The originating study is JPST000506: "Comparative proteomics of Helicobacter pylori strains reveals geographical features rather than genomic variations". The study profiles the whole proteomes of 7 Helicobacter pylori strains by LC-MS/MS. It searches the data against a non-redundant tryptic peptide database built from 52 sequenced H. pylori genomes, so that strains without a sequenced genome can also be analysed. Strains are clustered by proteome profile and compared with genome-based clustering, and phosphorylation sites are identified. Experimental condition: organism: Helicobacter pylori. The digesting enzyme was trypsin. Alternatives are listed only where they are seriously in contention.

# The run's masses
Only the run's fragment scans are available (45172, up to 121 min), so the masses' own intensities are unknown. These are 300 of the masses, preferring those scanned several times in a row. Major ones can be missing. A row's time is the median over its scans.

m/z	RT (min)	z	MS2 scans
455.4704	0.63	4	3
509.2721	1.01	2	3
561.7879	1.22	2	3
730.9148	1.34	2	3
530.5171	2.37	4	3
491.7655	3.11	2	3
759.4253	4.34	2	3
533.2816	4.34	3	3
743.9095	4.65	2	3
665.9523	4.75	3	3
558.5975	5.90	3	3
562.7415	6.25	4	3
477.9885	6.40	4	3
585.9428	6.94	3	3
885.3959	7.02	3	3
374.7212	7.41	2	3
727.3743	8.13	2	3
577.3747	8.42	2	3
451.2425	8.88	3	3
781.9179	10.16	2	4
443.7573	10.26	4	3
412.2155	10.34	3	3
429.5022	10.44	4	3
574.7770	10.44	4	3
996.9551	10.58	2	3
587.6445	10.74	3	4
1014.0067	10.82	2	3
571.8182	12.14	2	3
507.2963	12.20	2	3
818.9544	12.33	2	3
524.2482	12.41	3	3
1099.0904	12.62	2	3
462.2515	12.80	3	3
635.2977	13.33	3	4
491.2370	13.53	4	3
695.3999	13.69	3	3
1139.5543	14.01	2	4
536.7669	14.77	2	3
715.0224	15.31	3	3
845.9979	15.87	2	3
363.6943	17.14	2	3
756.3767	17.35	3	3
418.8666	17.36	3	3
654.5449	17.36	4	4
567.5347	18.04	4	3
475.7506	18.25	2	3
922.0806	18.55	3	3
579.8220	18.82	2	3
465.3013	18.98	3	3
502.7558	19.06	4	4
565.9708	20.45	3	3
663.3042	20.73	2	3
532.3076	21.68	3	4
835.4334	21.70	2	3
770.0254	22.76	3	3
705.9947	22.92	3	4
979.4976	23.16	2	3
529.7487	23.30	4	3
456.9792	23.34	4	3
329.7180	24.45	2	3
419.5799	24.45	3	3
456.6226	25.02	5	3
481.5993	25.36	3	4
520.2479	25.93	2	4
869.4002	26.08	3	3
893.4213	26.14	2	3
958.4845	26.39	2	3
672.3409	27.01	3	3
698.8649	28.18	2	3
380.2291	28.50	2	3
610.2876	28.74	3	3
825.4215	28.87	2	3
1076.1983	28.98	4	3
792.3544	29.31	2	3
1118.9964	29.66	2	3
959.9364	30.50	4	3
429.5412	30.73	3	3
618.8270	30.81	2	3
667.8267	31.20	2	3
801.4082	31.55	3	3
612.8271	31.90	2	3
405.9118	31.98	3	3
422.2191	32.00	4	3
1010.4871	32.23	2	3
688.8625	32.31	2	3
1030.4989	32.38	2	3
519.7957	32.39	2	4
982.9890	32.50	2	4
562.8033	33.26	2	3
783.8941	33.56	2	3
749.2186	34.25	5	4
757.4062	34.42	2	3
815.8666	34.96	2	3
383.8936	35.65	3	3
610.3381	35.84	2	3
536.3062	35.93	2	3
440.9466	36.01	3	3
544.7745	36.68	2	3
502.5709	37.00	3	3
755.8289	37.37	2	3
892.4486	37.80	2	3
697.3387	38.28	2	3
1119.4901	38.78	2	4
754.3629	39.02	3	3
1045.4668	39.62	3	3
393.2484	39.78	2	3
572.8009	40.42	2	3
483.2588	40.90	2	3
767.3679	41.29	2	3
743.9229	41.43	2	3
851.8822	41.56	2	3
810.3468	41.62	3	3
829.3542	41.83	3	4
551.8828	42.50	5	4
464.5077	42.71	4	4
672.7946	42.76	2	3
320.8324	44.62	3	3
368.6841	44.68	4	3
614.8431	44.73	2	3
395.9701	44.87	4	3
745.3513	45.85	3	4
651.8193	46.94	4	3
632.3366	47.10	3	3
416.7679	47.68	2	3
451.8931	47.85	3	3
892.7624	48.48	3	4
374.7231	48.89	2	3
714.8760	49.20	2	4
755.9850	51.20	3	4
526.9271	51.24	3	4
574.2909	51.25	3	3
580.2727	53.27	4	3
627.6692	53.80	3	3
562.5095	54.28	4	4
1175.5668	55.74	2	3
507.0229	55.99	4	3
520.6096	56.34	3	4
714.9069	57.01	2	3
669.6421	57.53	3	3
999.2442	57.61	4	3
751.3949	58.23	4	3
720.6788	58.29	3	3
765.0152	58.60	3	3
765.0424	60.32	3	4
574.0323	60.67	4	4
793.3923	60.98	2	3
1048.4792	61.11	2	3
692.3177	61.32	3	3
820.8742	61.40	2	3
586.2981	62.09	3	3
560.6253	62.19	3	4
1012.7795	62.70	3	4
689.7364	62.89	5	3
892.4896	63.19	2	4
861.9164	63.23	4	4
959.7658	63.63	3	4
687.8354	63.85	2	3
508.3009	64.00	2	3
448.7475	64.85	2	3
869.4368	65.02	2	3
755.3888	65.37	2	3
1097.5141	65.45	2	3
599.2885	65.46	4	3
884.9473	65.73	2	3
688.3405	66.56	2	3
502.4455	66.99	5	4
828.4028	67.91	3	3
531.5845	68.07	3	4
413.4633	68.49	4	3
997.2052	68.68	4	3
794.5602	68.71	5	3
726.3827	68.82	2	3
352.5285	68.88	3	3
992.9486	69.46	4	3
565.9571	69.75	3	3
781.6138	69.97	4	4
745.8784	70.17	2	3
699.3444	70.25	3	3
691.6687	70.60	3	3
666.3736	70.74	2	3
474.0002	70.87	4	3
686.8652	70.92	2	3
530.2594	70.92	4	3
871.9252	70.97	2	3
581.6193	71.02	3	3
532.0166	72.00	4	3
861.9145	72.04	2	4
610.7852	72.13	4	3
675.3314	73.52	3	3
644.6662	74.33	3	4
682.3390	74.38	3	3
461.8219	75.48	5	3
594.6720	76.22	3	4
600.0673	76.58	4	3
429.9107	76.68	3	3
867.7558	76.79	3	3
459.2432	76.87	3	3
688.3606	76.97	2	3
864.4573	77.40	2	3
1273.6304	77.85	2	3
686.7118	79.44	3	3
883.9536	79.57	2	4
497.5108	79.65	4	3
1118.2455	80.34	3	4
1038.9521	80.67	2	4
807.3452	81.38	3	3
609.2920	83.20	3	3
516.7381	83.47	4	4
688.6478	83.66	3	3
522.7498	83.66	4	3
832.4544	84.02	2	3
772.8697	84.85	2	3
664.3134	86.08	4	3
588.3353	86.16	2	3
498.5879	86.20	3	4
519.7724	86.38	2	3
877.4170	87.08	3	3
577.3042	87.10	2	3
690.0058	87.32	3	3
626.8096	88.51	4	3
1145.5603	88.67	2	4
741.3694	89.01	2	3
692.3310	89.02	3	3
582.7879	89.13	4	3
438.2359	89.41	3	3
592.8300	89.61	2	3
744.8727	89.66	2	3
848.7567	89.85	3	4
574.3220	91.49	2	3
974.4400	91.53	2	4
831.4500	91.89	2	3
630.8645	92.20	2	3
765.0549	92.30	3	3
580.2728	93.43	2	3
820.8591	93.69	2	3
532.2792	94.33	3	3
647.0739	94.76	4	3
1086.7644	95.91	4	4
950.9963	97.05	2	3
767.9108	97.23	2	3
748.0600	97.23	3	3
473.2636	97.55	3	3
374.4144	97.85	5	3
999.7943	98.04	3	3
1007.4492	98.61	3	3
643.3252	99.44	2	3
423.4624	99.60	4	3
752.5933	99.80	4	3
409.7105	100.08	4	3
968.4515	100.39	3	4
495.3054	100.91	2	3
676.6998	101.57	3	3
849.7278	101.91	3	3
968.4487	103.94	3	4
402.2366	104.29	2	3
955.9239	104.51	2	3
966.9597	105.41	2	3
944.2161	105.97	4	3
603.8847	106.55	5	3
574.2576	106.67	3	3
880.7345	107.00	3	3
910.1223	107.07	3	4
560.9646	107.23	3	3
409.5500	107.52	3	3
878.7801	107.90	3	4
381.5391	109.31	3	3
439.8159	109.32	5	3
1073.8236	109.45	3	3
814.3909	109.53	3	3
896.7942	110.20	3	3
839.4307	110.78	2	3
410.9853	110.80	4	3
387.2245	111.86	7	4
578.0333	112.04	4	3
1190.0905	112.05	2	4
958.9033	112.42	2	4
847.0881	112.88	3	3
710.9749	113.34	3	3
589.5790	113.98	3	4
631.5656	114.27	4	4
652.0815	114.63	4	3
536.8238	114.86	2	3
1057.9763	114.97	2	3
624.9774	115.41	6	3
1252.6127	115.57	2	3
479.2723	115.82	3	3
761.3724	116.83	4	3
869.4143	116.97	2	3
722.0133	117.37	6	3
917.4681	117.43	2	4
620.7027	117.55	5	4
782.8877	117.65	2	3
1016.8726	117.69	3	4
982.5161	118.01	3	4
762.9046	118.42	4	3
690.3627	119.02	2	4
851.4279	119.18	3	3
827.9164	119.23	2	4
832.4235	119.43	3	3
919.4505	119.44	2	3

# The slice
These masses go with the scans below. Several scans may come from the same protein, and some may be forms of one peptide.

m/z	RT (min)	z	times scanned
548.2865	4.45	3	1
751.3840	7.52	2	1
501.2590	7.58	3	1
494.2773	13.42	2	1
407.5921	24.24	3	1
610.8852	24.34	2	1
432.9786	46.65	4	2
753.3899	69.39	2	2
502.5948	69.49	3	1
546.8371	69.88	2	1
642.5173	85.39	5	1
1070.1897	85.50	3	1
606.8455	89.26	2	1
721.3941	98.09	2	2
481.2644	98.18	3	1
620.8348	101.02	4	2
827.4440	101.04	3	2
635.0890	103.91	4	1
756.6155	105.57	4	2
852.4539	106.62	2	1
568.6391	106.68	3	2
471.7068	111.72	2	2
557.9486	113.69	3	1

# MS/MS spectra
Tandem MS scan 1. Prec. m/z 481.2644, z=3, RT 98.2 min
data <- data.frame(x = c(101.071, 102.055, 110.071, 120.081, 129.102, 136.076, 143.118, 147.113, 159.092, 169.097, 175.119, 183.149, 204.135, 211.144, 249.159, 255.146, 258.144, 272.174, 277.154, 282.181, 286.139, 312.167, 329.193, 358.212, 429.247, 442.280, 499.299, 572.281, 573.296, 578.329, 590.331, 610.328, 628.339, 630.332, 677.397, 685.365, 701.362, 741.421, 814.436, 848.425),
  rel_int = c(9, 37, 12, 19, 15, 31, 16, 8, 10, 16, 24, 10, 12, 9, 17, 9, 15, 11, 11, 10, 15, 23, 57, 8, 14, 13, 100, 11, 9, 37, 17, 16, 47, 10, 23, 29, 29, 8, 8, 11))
Identified fragments:
499.30 y5
329.19 y3
628.34 y6
102.06 imm. E
701.36 b7
175.12 y1
312.17 y3-NH3
120.08 imm. F
610.33 y6-H2O
169.10 b2
429.25 b4
442.28 y4
272.17 y2
183.15 internal-PL-CO
282.18 b3
101.07 imm. Q
573.30 b6
255.15 y2-NH3
211.14 internal-PL
741.42 y7
358.21 internal-PLF
814.44 b8
Suggested sequence: APLFSGQIEGIGPR - 99%
Source protein: tRNA uridine 5-carboxymethylaminomethyl modification enzyme MnmG (mnmG, P56138)

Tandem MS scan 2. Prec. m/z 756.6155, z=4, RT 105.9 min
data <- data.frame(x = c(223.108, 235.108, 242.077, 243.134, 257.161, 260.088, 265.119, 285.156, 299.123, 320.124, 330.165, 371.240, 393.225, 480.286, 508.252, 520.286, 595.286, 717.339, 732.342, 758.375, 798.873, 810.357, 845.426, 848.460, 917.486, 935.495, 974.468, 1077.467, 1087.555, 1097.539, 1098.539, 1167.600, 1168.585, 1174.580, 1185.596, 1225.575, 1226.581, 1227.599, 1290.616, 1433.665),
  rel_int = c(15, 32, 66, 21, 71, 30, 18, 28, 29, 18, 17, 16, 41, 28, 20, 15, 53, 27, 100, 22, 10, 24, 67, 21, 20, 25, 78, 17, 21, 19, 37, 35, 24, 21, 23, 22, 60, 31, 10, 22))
Identified fragments:
732.34 y6
974.47 y8
845.43 y7
242.08 internal-GSD-H2O
595.29 y5
393.23 y3
260.09 internal-GSD
717.34 y13++
935.50 b9
1185.60 b11
1433.67 y13
1174.58 y10
848.46 b8
1087.56 y9
243.13 internal-LE
508.25 y4
917.49 b9-H2O
330.17 internal-SLE
520.29 b5
798.87 y14++
Suggested sequence: LPAHTLSQSYSLEYGSDSIEIHSDAFR - 99%
Source protein: Adenine phosphoribosyltransferase (apt, O25296)

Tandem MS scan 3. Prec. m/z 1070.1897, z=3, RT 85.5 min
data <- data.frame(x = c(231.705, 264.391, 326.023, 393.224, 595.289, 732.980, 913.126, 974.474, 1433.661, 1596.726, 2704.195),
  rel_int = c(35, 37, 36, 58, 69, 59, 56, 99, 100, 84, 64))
Compared with scan 2, this peptide measures about 185.11 Da heavier. The peaks in common include that scan's y3, y5, y8 and y13.
Identified fragments:
1433.66 y13
974.47 y8
1596.73 y14
595.29 y5
393.22 y3
Suggested sequence: GKLPAHTLSQSYSLEYGSDSIEIHSDAFR - 60%; something else - 40%
Source protein: Adenine phosphoribosyltransferase (apt, O25296), if the peptide is right

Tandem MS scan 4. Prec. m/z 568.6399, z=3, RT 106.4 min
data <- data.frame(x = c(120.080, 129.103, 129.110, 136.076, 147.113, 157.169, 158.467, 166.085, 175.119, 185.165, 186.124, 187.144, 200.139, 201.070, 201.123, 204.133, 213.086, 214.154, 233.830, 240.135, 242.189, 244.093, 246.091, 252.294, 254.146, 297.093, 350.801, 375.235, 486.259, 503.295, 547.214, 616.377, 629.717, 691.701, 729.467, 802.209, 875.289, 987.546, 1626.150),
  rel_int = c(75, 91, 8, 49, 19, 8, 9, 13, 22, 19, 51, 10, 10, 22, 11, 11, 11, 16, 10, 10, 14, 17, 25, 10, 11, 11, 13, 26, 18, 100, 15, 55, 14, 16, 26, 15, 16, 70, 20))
Identified fragments:
503.30 y4
987.55 y8
616.38 y5
729.47 y6
375.24 y3
246.09 b2
175.12 y1
Suggested sequence: MNETLKEELLQSIR - 99%
Source protein: Adenine phosphoribosyltransferase (apt, O25296)

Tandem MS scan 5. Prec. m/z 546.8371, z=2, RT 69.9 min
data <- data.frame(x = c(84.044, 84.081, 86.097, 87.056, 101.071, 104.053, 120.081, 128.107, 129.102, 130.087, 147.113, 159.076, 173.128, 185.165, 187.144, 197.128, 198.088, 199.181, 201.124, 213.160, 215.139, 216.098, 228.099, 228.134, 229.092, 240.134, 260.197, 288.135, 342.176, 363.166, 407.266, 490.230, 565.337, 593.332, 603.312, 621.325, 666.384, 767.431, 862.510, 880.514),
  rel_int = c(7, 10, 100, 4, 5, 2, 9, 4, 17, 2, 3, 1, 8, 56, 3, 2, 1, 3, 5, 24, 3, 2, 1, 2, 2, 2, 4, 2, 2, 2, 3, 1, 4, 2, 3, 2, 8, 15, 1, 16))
Identified fragments:
86.10 imm. L/I
185.17 a2
213.16 b2
129.10 y1-H2O
880.51 y8
767.43 y7
84.08 imm. K-NH3
120.08 imm. F
666.38 y6
565.34 y5
260.20 y2
147.11 y1
215.14 internal-IT
187.14 internal-IT-CO
407.27 y3
197.13 internal-IT-H2O
130.09 y1-NH3
862.51 y8-H2O
159.08 internal-TG
Suggested sequence: VIITTGTFLK - 99%
Source protein: tRNA uridine 5-carboxymethylaminomethyl modification enzyme MnmG (mnmG, P56138)

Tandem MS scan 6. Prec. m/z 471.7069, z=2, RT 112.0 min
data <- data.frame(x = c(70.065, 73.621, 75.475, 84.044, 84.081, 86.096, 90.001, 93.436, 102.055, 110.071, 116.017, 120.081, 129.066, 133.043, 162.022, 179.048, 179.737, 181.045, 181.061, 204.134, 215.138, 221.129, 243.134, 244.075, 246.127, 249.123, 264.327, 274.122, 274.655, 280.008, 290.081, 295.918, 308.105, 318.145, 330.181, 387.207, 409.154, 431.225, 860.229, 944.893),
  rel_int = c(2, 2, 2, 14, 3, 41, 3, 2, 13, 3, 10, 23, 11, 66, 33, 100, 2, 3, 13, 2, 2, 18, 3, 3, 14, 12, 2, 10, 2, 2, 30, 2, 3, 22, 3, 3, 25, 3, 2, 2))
Identified fragments:
179.05 y1
133.04 imm. C(cam)
86.10 imm. L/I
290.08 y2-H2O
409.15 b3
120.08 imm. F
221.13 a2
246.13 internal-C(+57.02)L-CO
84.04 imm. E-H2O
102.06 imm. E
249.12 b2
274.12 internal-C(+57.02)L
243.13 internal-LE
387.21 internal-C(+57.02)LL
308.11 internal-FC(+57.02)
215.14 internal-LE-CO
Suggested sequence: TFC(+57.02)LLEC(+57.02) - 60%; something else - 40%
Source protein: Adenine phosphoribosyltransferase (apt, O25296), if the peptide is right

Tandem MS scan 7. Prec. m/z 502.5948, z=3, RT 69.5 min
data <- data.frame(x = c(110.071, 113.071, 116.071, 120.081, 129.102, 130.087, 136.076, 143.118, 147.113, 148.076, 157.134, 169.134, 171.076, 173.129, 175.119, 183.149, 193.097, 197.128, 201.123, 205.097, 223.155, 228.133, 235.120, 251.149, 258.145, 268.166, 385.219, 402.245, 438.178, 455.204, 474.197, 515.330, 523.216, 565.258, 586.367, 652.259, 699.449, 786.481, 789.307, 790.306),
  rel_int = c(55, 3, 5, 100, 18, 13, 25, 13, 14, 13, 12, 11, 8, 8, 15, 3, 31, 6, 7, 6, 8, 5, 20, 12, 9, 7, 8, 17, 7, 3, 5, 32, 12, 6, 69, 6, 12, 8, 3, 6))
Identified fragments:
120.08 imm. F
586.37 y5
515.33 y4
402.25 y3
175.12 y1
699.45 y6
385.22 y3-NH3
173.13 internal-SL-CO
786.48 y7
201.12 internal-SL
205.10 b2
790.31 b8-NH3
228.13 internal-LN
789.31 b8-H2O
Suggested sequence: FGENASNSLALNLR - 99%
Source protein: tRNA uridine 5-carboxymethylaminomethyl modification enzyme MnmG (mnmG, P56138)

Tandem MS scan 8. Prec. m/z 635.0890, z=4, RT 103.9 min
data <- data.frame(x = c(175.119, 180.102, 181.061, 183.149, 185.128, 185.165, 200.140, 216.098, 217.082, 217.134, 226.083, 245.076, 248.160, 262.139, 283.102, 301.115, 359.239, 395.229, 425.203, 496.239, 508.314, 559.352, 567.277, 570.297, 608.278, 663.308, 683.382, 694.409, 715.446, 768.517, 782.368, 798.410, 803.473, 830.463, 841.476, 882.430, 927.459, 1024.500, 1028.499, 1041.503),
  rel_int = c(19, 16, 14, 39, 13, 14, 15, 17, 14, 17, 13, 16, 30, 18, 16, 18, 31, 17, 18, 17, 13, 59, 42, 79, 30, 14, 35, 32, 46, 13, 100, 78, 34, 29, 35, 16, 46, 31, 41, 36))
Identified fragments:
570.30 b4
798.41 b6
559.35 y5
927.46 b7
715.45 y7
1041.50 b8
683.38 b5
359.24 y3
1024.50 b18-H2O++
830.46 y8
175.12 y1
245.08 internal-DE
217.08 internal-DE-CO
185.13 internal-LA
Suggested sequence: (+57.02)-RLNELDENPINDKVDGVSLLAR - 35%; something else - 65%
Source protein: a variant or close relative of tRNA uridine 5-carboxymethylaminomethyl modification enzyme MnmG (mnmG, P56138), if the peptide is right

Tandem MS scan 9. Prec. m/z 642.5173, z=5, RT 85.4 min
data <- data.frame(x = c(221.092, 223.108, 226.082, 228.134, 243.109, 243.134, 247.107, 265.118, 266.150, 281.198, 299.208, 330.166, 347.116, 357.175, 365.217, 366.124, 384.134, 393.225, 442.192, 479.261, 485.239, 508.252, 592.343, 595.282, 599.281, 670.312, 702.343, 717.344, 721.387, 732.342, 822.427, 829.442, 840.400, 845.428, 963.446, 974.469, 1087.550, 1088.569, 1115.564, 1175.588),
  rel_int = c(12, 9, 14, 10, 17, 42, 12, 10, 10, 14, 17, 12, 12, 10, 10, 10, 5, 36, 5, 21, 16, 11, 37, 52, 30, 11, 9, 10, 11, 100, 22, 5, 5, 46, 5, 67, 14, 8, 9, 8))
Against scan 2, the neutral mass is about 185.12 Da heavier. Shared peaks include scan 2's y3, y4, y5, y6, y7, y8, y9 and y13++.
Identified fragments:
732.34 y6
974.47 y8
595.28 y5
845.43 y7
243.13 internal-LE
393.23 y3
299.21 b3
281.20 b3-H2O
1087.55 y9
330.17 internal-SLE
221.09 internal-YG
508.25 y4
717.34 y13++
963.45 y17++
Suggested sequence: GKLPAHTLSQSYSLEYGSDSIEIHSDAFR - 90%
Source protein: Adenine phosphoribosyltransferase (apt, O25296)

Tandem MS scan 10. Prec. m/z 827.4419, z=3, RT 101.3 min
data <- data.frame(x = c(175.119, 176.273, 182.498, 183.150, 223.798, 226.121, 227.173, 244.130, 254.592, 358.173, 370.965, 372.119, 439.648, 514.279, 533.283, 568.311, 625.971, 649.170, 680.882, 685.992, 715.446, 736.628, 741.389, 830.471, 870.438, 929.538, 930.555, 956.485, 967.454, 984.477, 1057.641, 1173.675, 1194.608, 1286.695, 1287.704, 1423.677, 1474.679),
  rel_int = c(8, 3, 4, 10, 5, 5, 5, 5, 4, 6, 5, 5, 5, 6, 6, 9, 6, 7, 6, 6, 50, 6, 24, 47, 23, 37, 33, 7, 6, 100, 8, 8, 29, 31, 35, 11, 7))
Identified fragments:
984.48 b8
715.45 y7
830.47 y8
929.54 y9
1287.70 y12 13C
1286.70 y12
1194.61 b10
741.39 b6
870.44 b7
1423.68 b12
568.31 internal-PINDK
1057.64 y10
175.12 y1
956.49 a8
967.45 b8-NH3
358.17 internal-NDK
227.17 internal-LL
244.13 internal-DK
Suggested sequence: RLNELDENPINDKVDGVSLLAR - 90%
Source protein: a variant or close relative of tRNA uridine 5-carboxymethylaminomethyl modification enzyme MnmG (mnmG, P56138)

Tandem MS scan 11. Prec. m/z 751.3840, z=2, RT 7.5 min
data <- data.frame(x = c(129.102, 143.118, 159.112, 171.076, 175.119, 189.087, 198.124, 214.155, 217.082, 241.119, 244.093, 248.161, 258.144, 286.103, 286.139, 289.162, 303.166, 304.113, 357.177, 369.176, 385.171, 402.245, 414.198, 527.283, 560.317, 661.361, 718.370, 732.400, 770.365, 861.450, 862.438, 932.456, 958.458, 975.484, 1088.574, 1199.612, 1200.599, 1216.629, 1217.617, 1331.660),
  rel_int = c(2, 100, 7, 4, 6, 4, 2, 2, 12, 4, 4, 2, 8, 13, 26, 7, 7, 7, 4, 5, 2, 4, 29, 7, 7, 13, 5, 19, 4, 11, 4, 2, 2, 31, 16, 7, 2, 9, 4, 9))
Identified fragments:
143.12 a1
975.48 y9
414.20 b3
286.14 b2
732.40 y7
1088.57 y10
661.36 y6
861.45 y8
1331.66 y12
1216.63 y11
258.14 a2
560.32 y5
289.16 y2
1199.61 y11-NH3
527.28 b4
175.12 y1
244.09 internal-DQ
770.37 b6
189.09 internal-TS
357.18 internal-DQL
171.08 internal-TS-H2O
402.25 y3
958.46 y9-NH3
Suggested sequence: (+57.02)-IDQLNEATSAINR - 85%; something else - 15%
Source protein: Cag pathogenicity island protein (cagA, Q9RF16)

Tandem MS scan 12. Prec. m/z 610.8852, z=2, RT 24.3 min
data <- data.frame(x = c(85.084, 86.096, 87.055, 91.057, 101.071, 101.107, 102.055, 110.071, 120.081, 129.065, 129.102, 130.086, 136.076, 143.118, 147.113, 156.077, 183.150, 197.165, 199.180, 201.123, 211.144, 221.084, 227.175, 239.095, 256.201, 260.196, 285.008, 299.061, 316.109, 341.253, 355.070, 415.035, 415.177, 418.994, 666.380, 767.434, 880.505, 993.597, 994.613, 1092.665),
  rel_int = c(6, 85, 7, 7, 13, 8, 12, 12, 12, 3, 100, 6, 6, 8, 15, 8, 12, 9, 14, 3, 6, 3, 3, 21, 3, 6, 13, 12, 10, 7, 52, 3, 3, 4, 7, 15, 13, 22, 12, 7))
Relative to scan 5, this peptide measures about 128.10 Da heavier. Recurring here: that scan's y1, y2, y6, y7 and y8. Moved by the same mass: that scan's b2 to 341.25 (b3 here).
Identified fragments:
129.10 y1-H2O
86.10 imm. L/I
993.60 y9
147.11 y1
767.43 y7
880.51 y8
120.08 imm. F
101.11 a1
666.38 y6
341.25 b3
1092.67 y10
260.20 y2
211.14 b2-NH3
130.09 y1-NH3
Suggested sequence: KVIITTGTFLK - 99%
Source protein: tRNA uridine 5-carboxymethylaminomethyl modification enzyme MnmG (mnmG, P56138)

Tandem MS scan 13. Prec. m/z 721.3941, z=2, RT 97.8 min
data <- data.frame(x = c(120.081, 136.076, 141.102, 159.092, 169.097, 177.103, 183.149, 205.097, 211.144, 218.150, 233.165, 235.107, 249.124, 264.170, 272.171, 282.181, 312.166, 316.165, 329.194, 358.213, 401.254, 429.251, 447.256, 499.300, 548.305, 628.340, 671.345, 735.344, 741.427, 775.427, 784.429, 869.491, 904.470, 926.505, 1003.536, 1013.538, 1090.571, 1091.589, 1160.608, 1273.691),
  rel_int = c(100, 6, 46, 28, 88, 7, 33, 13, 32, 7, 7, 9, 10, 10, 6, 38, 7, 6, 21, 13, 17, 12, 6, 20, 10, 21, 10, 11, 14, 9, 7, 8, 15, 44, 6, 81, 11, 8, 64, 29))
The same neutral mass as scan 1, at another charge and at about the same time. Shared peaks include that scan's b2, b3, b4, y2, y3, y5, y6 and y7.
Identified fragments:
120.08 imm. F
169.10 b2
1013.54 y10
1160.61 y11
141.10 a2
926.51 y9
282.18 b3
183.15 internal-PL-CO
211.14 internal-PL
1273.69 y12
628.34 y6
329.19 y3
499.30 y5
401.25 a4
741.43 y7
358.21 internal-PLF
429.25 b4
264.17 b3-H2O
235.11 internal-FS
869.49 y8
312.17 y3-NH3
272.17 y2
Suggested sequence: APLFSGQIEGIGPR - 99%
Source protein: tRNA uridine 5-carboxymethylaminomethyl modification enzyme MnmG (mnmG, P56138)

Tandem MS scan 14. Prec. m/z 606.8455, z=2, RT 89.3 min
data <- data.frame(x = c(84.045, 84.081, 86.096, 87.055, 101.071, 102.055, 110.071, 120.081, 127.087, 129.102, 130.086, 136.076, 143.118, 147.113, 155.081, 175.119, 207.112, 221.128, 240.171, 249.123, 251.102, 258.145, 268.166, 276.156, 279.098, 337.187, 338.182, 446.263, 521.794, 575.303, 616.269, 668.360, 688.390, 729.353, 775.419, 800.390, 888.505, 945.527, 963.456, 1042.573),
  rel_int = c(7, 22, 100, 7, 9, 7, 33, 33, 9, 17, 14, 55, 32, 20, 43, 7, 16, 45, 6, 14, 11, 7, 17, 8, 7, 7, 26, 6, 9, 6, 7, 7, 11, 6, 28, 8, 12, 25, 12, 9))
Identified fragments:
86.10 imm. L/I
155.08 internal-PG
143.12 a2
775.42 y7
945.53 y9
84.08 imm. K-NH3
147.11 y1
129.10 y1-H2O
268.17 b3
130.09 y1-NH3
888.51 y8
688.39 y6
521.79 y10++
127.09 internal-PG-CO
1042.57 y10
276.16 y2
258.15 y2-H2O
102.06 imm. E
84.05 imm. E-H2O
575.30 y5
446.26 y4
240.17 a3
Suggested sequence: GIPGLSLEAVEK - 99%
Source protein: tRNA uridine 5-carboxymethylaminomethyl modification enzyme MnmG (mnmG, P56138)

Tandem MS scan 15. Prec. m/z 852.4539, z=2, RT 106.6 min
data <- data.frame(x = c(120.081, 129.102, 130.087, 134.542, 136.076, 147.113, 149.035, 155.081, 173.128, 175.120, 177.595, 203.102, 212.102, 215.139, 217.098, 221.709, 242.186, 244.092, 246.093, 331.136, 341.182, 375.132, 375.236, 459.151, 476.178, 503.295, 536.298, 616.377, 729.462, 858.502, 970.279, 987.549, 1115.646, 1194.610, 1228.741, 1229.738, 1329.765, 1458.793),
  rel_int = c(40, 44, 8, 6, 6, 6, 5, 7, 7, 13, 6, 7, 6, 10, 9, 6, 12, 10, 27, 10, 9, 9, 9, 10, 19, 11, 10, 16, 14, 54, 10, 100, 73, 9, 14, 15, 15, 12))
The same neutral mass as scan 4, at another charge and at about the same time. Shared peaks include scan 4's b2, y1, y3, y4, y5, y6 and y8.
Identified fragments:
987.55 y8
1115.65 y9
858.50 y7
246.09 b2
476.18 b4
616.38 y5
1229.74 y10 13C
1329.77 y11
729.46 y6
1228.74 y10
175.12 y1
1458.79 y12
242.19 internal-LK
503.30 y4
244.09 internal-NE
459.15 b4-NH3
215.14 internal-TL
375.13 b3
375.24 y3
Suggested sequence: MNETLKEELLQSIR - 99%
Source protein: Adenine phosphoribosyltransferase (apt, O25296)

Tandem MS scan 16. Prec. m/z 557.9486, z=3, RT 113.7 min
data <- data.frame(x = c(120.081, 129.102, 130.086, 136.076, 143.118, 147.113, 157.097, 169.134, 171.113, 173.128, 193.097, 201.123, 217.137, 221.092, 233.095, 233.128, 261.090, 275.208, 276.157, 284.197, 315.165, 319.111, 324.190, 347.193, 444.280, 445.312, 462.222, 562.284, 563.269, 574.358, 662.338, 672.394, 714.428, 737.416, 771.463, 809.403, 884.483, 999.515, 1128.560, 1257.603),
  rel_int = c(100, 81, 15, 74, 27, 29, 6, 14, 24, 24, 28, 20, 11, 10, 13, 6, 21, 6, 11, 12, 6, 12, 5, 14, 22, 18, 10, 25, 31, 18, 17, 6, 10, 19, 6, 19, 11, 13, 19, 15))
Identified fragments:
120.08 imm. F
129.10 y1-H2O
136.08 imm. Y
147.11 y1
143.12 a2
171.11 b2
261.09 internal-ME
1128.56 y8
737.42 y5
574.36 y4
130.09 y1-NH3
1257.60 y9
999.52 y7
233.10 internal-ME-CO
284.20 b3
884.48 y6
315.17 internal-K(+57.02)E
Suggested sequence: LGLMEEDFYK(+57.02)ELK - 40%; LGLMEEDFYKE(+57.02)LK - 35%; something else - 25%
Positional isomers that this scan does not fully resolve.
Source protein: tRNA uridine 5-carboxymethylaminomethyl modification enzyme MnmG (mnmG, P56138), if the peptide is right

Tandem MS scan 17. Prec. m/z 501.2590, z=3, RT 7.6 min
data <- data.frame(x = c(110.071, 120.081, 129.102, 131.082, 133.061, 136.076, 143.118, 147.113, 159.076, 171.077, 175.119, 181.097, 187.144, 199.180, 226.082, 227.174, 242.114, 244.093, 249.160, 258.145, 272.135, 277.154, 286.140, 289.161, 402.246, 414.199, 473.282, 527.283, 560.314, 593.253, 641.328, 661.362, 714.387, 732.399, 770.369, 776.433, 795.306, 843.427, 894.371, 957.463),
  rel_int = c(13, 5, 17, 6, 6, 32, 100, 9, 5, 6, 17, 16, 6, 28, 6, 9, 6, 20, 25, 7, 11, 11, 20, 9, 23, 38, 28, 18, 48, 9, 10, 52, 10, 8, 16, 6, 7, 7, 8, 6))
Same neutral mass as scan 11, at another charge and at about the same time. The peaks in common include scan 11's b4, b6, y1, y2, y3, y5, y6 and y7.
Identified fragments:
143.12 a1
661.36 y6
560.31 y5
414.20 b3
473.28 y4
402.25 y3
286.14 b2
244.09 internal-DQ
527.28 b4
175.12 y1
770.37 b6
272.14 y2-NH3
714.39 y7-H2O
641.33 b5
289.16 y2
732.40 y7
258.15 a2
843.43 y8-H2O
131.08 internal-SA-CO
159.08 internal-SA
Suggested sequence: (+57.02)-IDQLNEATSAINR - 75%; something else - 25%
Source protein: Cag pathogenicity island protein (cagA, Q9RF16), if the peptide is right

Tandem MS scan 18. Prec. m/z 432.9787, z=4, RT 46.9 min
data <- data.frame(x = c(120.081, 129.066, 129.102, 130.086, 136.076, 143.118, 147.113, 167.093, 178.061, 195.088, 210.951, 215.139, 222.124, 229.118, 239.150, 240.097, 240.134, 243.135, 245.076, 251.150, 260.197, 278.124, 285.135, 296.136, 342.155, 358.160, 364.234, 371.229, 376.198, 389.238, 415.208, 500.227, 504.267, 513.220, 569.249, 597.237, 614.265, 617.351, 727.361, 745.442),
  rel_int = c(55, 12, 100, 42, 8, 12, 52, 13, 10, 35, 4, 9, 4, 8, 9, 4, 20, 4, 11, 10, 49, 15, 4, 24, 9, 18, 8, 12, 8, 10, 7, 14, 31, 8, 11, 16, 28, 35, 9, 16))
Identified fragments:
129.10 y1-H2O
120.08 imm. F
147.11 y1
260.20 y2
130.09 y1-NH3
617.35 y5
195.09 internal-GH
504.27 y4
614.27 b6
296.14 b3
358.16 internal-IDE
597.24 b6-NH3
745.44 y6
278.12 b3-H2O
500.23 b5
167.09 internal-GH-CO
371.23 y3-H2O
245.08 internal-DE
389.24 y3
215.14 internal-LE-CO
342.16 internal-GHF
727.36 b7
229.12 internal-ID
243.14 internal-LE
285.14 internal-HF
Suggested sequence: TGHFGNLEQKIDELK - 99%
Source protein: Cag pathogenicity island protein (cagA, Q9RF16)

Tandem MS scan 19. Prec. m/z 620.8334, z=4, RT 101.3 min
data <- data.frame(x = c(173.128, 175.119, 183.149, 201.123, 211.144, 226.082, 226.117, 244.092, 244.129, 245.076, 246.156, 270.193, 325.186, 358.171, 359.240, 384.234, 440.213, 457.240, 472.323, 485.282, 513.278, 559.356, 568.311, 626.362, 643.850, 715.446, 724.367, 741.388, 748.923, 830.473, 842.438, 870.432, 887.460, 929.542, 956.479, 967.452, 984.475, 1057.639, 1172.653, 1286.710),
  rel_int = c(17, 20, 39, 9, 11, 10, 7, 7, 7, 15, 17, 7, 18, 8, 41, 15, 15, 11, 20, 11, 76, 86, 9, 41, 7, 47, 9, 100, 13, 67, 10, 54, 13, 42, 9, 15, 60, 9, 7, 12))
Same neutral mass as scan 10, at another charge and at about the same time. The peaks in common include scan 10's b7, b8, y1, y7, y8, y9, y10 and y12.
Identified fragments:
741.39 b6
559.36 y5
513.28 b4
830.47 y8
984.48 b8
870.43 b7
715.45 y7
929.54 y9
626.36 b5
359.24 y3
183.15 internal-PI-CO
175.12 y1
472.32 y4
325.19 internal-NPI
246.16 y2
173.13 internal-SL-CO
967.45 b8-NH3
245.08 internal-DE
440.21 internal-PIND
384.23 b3
748.92 y14++
1286.71 y12
211.14 internal-PI
485.28 a4
457.24 internal-NDKV
842.44 a7
226.08 internal-NE-H2O
1057.64 y10
956.48 a8
724.37 b6-NH3
568.31 internal-PINDK
201.12 internal-SL
358.17 internal-NDK
643.85 y12++
270.19 b2
244.13 internal-DK
244.09 internal-NE
1172.65 y11
Suggested sequence: RLNELDENPINDKVDGVSLLAR - 99%
Source protein: a variant or close relative of tRNA uridine 5-carboxymethylaminomethyl modification enzyme MnmG (mnmG, P56138)

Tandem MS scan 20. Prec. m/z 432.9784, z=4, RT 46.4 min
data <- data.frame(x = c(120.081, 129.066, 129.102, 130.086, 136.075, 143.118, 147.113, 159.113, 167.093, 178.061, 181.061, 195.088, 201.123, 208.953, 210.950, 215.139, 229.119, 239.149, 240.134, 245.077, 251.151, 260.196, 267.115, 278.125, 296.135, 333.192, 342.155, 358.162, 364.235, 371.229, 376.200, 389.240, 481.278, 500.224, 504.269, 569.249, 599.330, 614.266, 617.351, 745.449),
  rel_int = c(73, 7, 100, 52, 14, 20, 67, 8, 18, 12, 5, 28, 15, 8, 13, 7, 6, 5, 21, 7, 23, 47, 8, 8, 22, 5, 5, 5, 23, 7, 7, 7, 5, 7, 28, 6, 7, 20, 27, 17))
Same precursor as scan 18. Recurring here: scan 18's b5, b6, y1, y2, y3, y4, y5 and y6.
Identified fragments:
129.10 y1-H2O
120.08 imm. F
147.11 y1
130.09 y1-NH3
260.20 y2
504.27 y4
195.09 internal-GH
617.35 y5
296.14 b3
614.27 b6
167.09 internal-GH-CO
745.45 y6
201.12 internal-ID-CO
278.13 b3-H2O
389.24 y3
245.08 internal-DE
371.23 y3-H2O
500.22 b5
229.12 internal-ID
342.16 internal-GHF
358.16 internal-IDE
Suggested sequence: TGHFGNLEQKIDELK - 99%
Source protein: Cag pathogenicity island protein (cagA, Q9RF16)

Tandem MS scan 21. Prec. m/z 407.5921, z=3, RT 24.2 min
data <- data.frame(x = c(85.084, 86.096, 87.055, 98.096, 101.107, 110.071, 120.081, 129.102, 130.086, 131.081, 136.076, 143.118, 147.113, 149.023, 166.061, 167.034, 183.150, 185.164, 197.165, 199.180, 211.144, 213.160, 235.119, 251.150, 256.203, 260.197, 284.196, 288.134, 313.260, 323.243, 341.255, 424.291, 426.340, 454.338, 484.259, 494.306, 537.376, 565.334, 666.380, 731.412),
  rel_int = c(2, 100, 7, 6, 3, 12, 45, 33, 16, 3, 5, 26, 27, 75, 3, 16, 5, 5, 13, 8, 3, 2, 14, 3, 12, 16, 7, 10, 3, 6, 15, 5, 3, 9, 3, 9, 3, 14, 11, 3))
The same neutral mass as scan 12, at another charge and at about the same time. Recurring here: that scan's b3, y1, y2 and y6.
Identified fragments:
86.10 imm. L/I
120.08 imm. F
129.10 y1-H2O
147.11 y1
130.09 y1-NH3
260.20 y2
341.26 b3
565.33 y5
666.38 y6
454.34 b4
323.24 b3-H2O
185.16 internal-VI-CO
537.38 b5-H2O
426.34 a4
313.26 a3
101.11 a1
211.14 b2-NH3
213.16 internal-VI
Suggested sequence: KVIITTGTFLK - 99%
Source protein: tRNA uridine 5-carboxymethylaminomethyl modification enzyme MnmG (mnmG, P56138)

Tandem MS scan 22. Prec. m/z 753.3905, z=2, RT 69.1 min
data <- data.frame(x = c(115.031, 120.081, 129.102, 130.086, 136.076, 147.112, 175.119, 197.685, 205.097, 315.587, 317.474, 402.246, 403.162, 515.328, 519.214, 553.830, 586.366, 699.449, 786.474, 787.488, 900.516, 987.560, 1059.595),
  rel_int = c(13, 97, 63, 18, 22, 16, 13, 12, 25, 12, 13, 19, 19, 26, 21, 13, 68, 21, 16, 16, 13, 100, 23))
The same neutral mass as scan 7, in a different charge state and at about the same time. Shared peaks include that scan's b2, y1, y3, y4, y5, y6 and y7.
Identified fragments:
987.56 y9
120.08 imm. F
586.37 y5
515.33 y4
205.10 b2
699.45 y6
519.21 b5
402.25 y3
786.47 y7
900.52 y8
175.12 y1
Suggested sequence: FGENASNSLALNLR - 99%
Source protein: tRNA uridine 5-carboxymethylaminomethyl modification enzyme MnmG (mnmG, P56138)

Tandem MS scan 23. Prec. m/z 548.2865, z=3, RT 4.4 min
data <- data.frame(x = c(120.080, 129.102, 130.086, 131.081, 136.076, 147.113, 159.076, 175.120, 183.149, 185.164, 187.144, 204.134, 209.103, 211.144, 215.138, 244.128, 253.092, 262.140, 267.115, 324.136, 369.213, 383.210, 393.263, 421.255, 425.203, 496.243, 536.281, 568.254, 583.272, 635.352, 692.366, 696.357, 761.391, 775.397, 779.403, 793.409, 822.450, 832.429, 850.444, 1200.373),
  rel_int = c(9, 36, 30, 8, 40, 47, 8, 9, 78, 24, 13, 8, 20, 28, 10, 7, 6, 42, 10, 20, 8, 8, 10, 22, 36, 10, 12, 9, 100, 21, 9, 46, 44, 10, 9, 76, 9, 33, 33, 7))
Identified fragments:
583.27 y5
183.15 internal-PL-CO
793.41 y7
147.11 y1
696.36 y6
761.39 b8-H2O
262.14 y2
136.08 imm. Y
425.20 y3
129.10 y1-H2O
832.43 b9-H2O
850.44 b9
130.09 y1-NH3
211.14 internal-PL
185.16 a2
421.26 b4
635.35 b6
209.10 internal-AH
536.28 b5
393.26 a4
775.40 y7-H2O
496.24 y4
779.40 b8
822.45 a9
692.37 b7
131.08 internal-SA-CO
159.08 internal-SA
369.21 internal-SAPL
244.13 y2-H2O
253.09 internal-HN(+0.98)
Suggested sequence: IVAHN(+0.98)VGSAPLSAYDK - 98%
Source protein: Cag pathogenicity island protein (cagA, Q9RF16)

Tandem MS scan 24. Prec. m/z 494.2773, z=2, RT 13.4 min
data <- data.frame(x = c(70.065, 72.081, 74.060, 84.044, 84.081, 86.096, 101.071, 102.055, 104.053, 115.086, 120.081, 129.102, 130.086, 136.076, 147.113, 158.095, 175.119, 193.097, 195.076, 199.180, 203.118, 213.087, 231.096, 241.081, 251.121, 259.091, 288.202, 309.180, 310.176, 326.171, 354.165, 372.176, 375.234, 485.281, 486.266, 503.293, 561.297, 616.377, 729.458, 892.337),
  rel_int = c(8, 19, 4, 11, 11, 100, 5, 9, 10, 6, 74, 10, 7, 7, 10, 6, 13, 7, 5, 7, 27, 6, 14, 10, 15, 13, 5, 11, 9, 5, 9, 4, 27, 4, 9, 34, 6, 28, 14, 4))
Compared with scan 15, this peptide measures about 716.35 Da lighter. The peaks in common include scan 15's y1, y3, y4, y5 and y6.
Identified fragments:
86.10 imm. L/I
503.29 y4
616.38 y5
375.23 y3
231.10 a2
729.46 y6
175.12 y1
259.09 b2
84.04 imm. E-H2O
241.08 b2-H2O
102.06 a1
486.27 y4-NH3
354.17 b3-H2O
288.20 y2
101.07 imm. Q
485.28 y4-H2O
372.18 b3
Suggested sequence: EELLQSIR - 99%
Source protein: Adenine phosphoribosyltransferase (apt, O25296)

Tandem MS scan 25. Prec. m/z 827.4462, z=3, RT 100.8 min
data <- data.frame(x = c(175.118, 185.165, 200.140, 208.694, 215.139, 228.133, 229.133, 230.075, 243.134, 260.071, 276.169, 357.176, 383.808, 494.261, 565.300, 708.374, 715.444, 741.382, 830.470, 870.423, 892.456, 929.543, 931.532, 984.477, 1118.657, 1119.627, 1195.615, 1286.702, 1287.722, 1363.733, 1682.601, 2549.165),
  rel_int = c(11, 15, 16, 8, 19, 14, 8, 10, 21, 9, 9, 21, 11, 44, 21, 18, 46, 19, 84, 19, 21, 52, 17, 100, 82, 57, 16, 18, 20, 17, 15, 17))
Same neutral mass as scan 19, at another charge and at about the same time. Shared peaks include scan 19's b6, b7, b8, y1, y7, y8, y9 and y12.
Identified fragments:
984.48 b8
830.47 y8
929.54 y9
715.44 y7
243.13 internal-EL
357.18 internal-LNE
215.14 internal-EL-CO
870.42 b7
741.38 b6
1286.70 y12
200.14 internal-LN-CO
228.13 internal-LN
175.12 y1
230.08 internal-ND
229.13 y2-NH3
Suggested sequence: RLNELDENPINDKVDGVSLLAR - 90%
Source protein: a variant or close relative of tRNA uridine 5-carboxymethylaminomethyl modification enzyme MnmG (mnmG, P56138)

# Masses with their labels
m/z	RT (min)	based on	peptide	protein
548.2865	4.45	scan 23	IVAHN(+0.98)VGSAPLSAYDK	cagA
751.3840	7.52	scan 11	(+57.02)-IDQLNEATSAINR	cagA
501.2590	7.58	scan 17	(+57.02)-IDQLNEATSAINR (uncertain)	cagA, if the peptide is right
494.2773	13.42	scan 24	EELLQSIR	apt
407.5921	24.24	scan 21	KVIITTGTFLK	mnmG
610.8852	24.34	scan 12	KVIITTGTFLK	mnmG
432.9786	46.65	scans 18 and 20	TGHFGNLEQKIDELK	cagA
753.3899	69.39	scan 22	FGENASNSLALNLR	mnmG
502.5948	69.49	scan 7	FGENASNSLALNLR	mnmG
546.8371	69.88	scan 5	VIITTGTFLK	mnmG
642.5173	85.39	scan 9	GKLPAHTLSQSYSLEYGSDSIEIHSDAFR	apt
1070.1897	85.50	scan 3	GKLPAHTLSQSYSLEYGSDSIEIHSDAFR (uncertain)	apt, if the peptide is right
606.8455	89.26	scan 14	GIPGLSLEAVEK	mnmG
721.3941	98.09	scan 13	APLFSGQIEGIGPR	mnmG
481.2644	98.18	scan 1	APLFSGQIEGIGPR	mnmG
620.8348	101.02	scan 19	RLNELDENPINDKVDGVSLLAR	a variant or close relative of mnmG
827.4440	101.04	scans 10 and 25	RLNELDENPINDKVDGVSLLAR	a variant or close relative of mnmG
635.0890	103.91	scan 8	(+57.02)-RLNELDENPINDKVDGVSLLAR (only a guess)	a variant or close relative of mnmG, if the peptide is right
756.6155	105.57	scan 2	LPAHTLSQSYSLEYGSDSIEIHSDAFR	apt
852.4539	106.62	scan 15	MNETLKEELLQSIR	apt
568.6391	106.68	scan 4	MNETLKEELLQSIR	apt
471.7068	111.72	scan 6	TFC(+57.02)LLEC(+57.02) (uncertain)	apt, if the peptide is right
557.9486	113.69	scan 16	LGLMEEDFYK(+57.02)ELK (only a guess)	mnmG, if the peptide is right

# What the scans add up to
- Scans 1, 5, 7, 10, 12, 13, 14, 19, 21, 22 and 25: 6 peptides of tRNA uridine 5-carboxymethylaminomethyl modification enzyme MnmG (mnmG, P56138) or of its close relatives. Scans 8 and 16 may belong here too.
- Scans 2, 4, 9, 15 and 24: 4 peptides of Adenine phosphoribosyltransferase (apt, O25296). These scans cover residues 1-14 and 87-115 of its 179 residues. Scans 3 and 6 may belong here too.
- Scans 11, 18, 20 and 23: 3 peptides of Cag pathogenicity island protein (cagA, Q9RF16). These scans cover residues 913-925, 1007-1021 and 1090-1105 of its 1173 residues. Scan 17 may belong here too.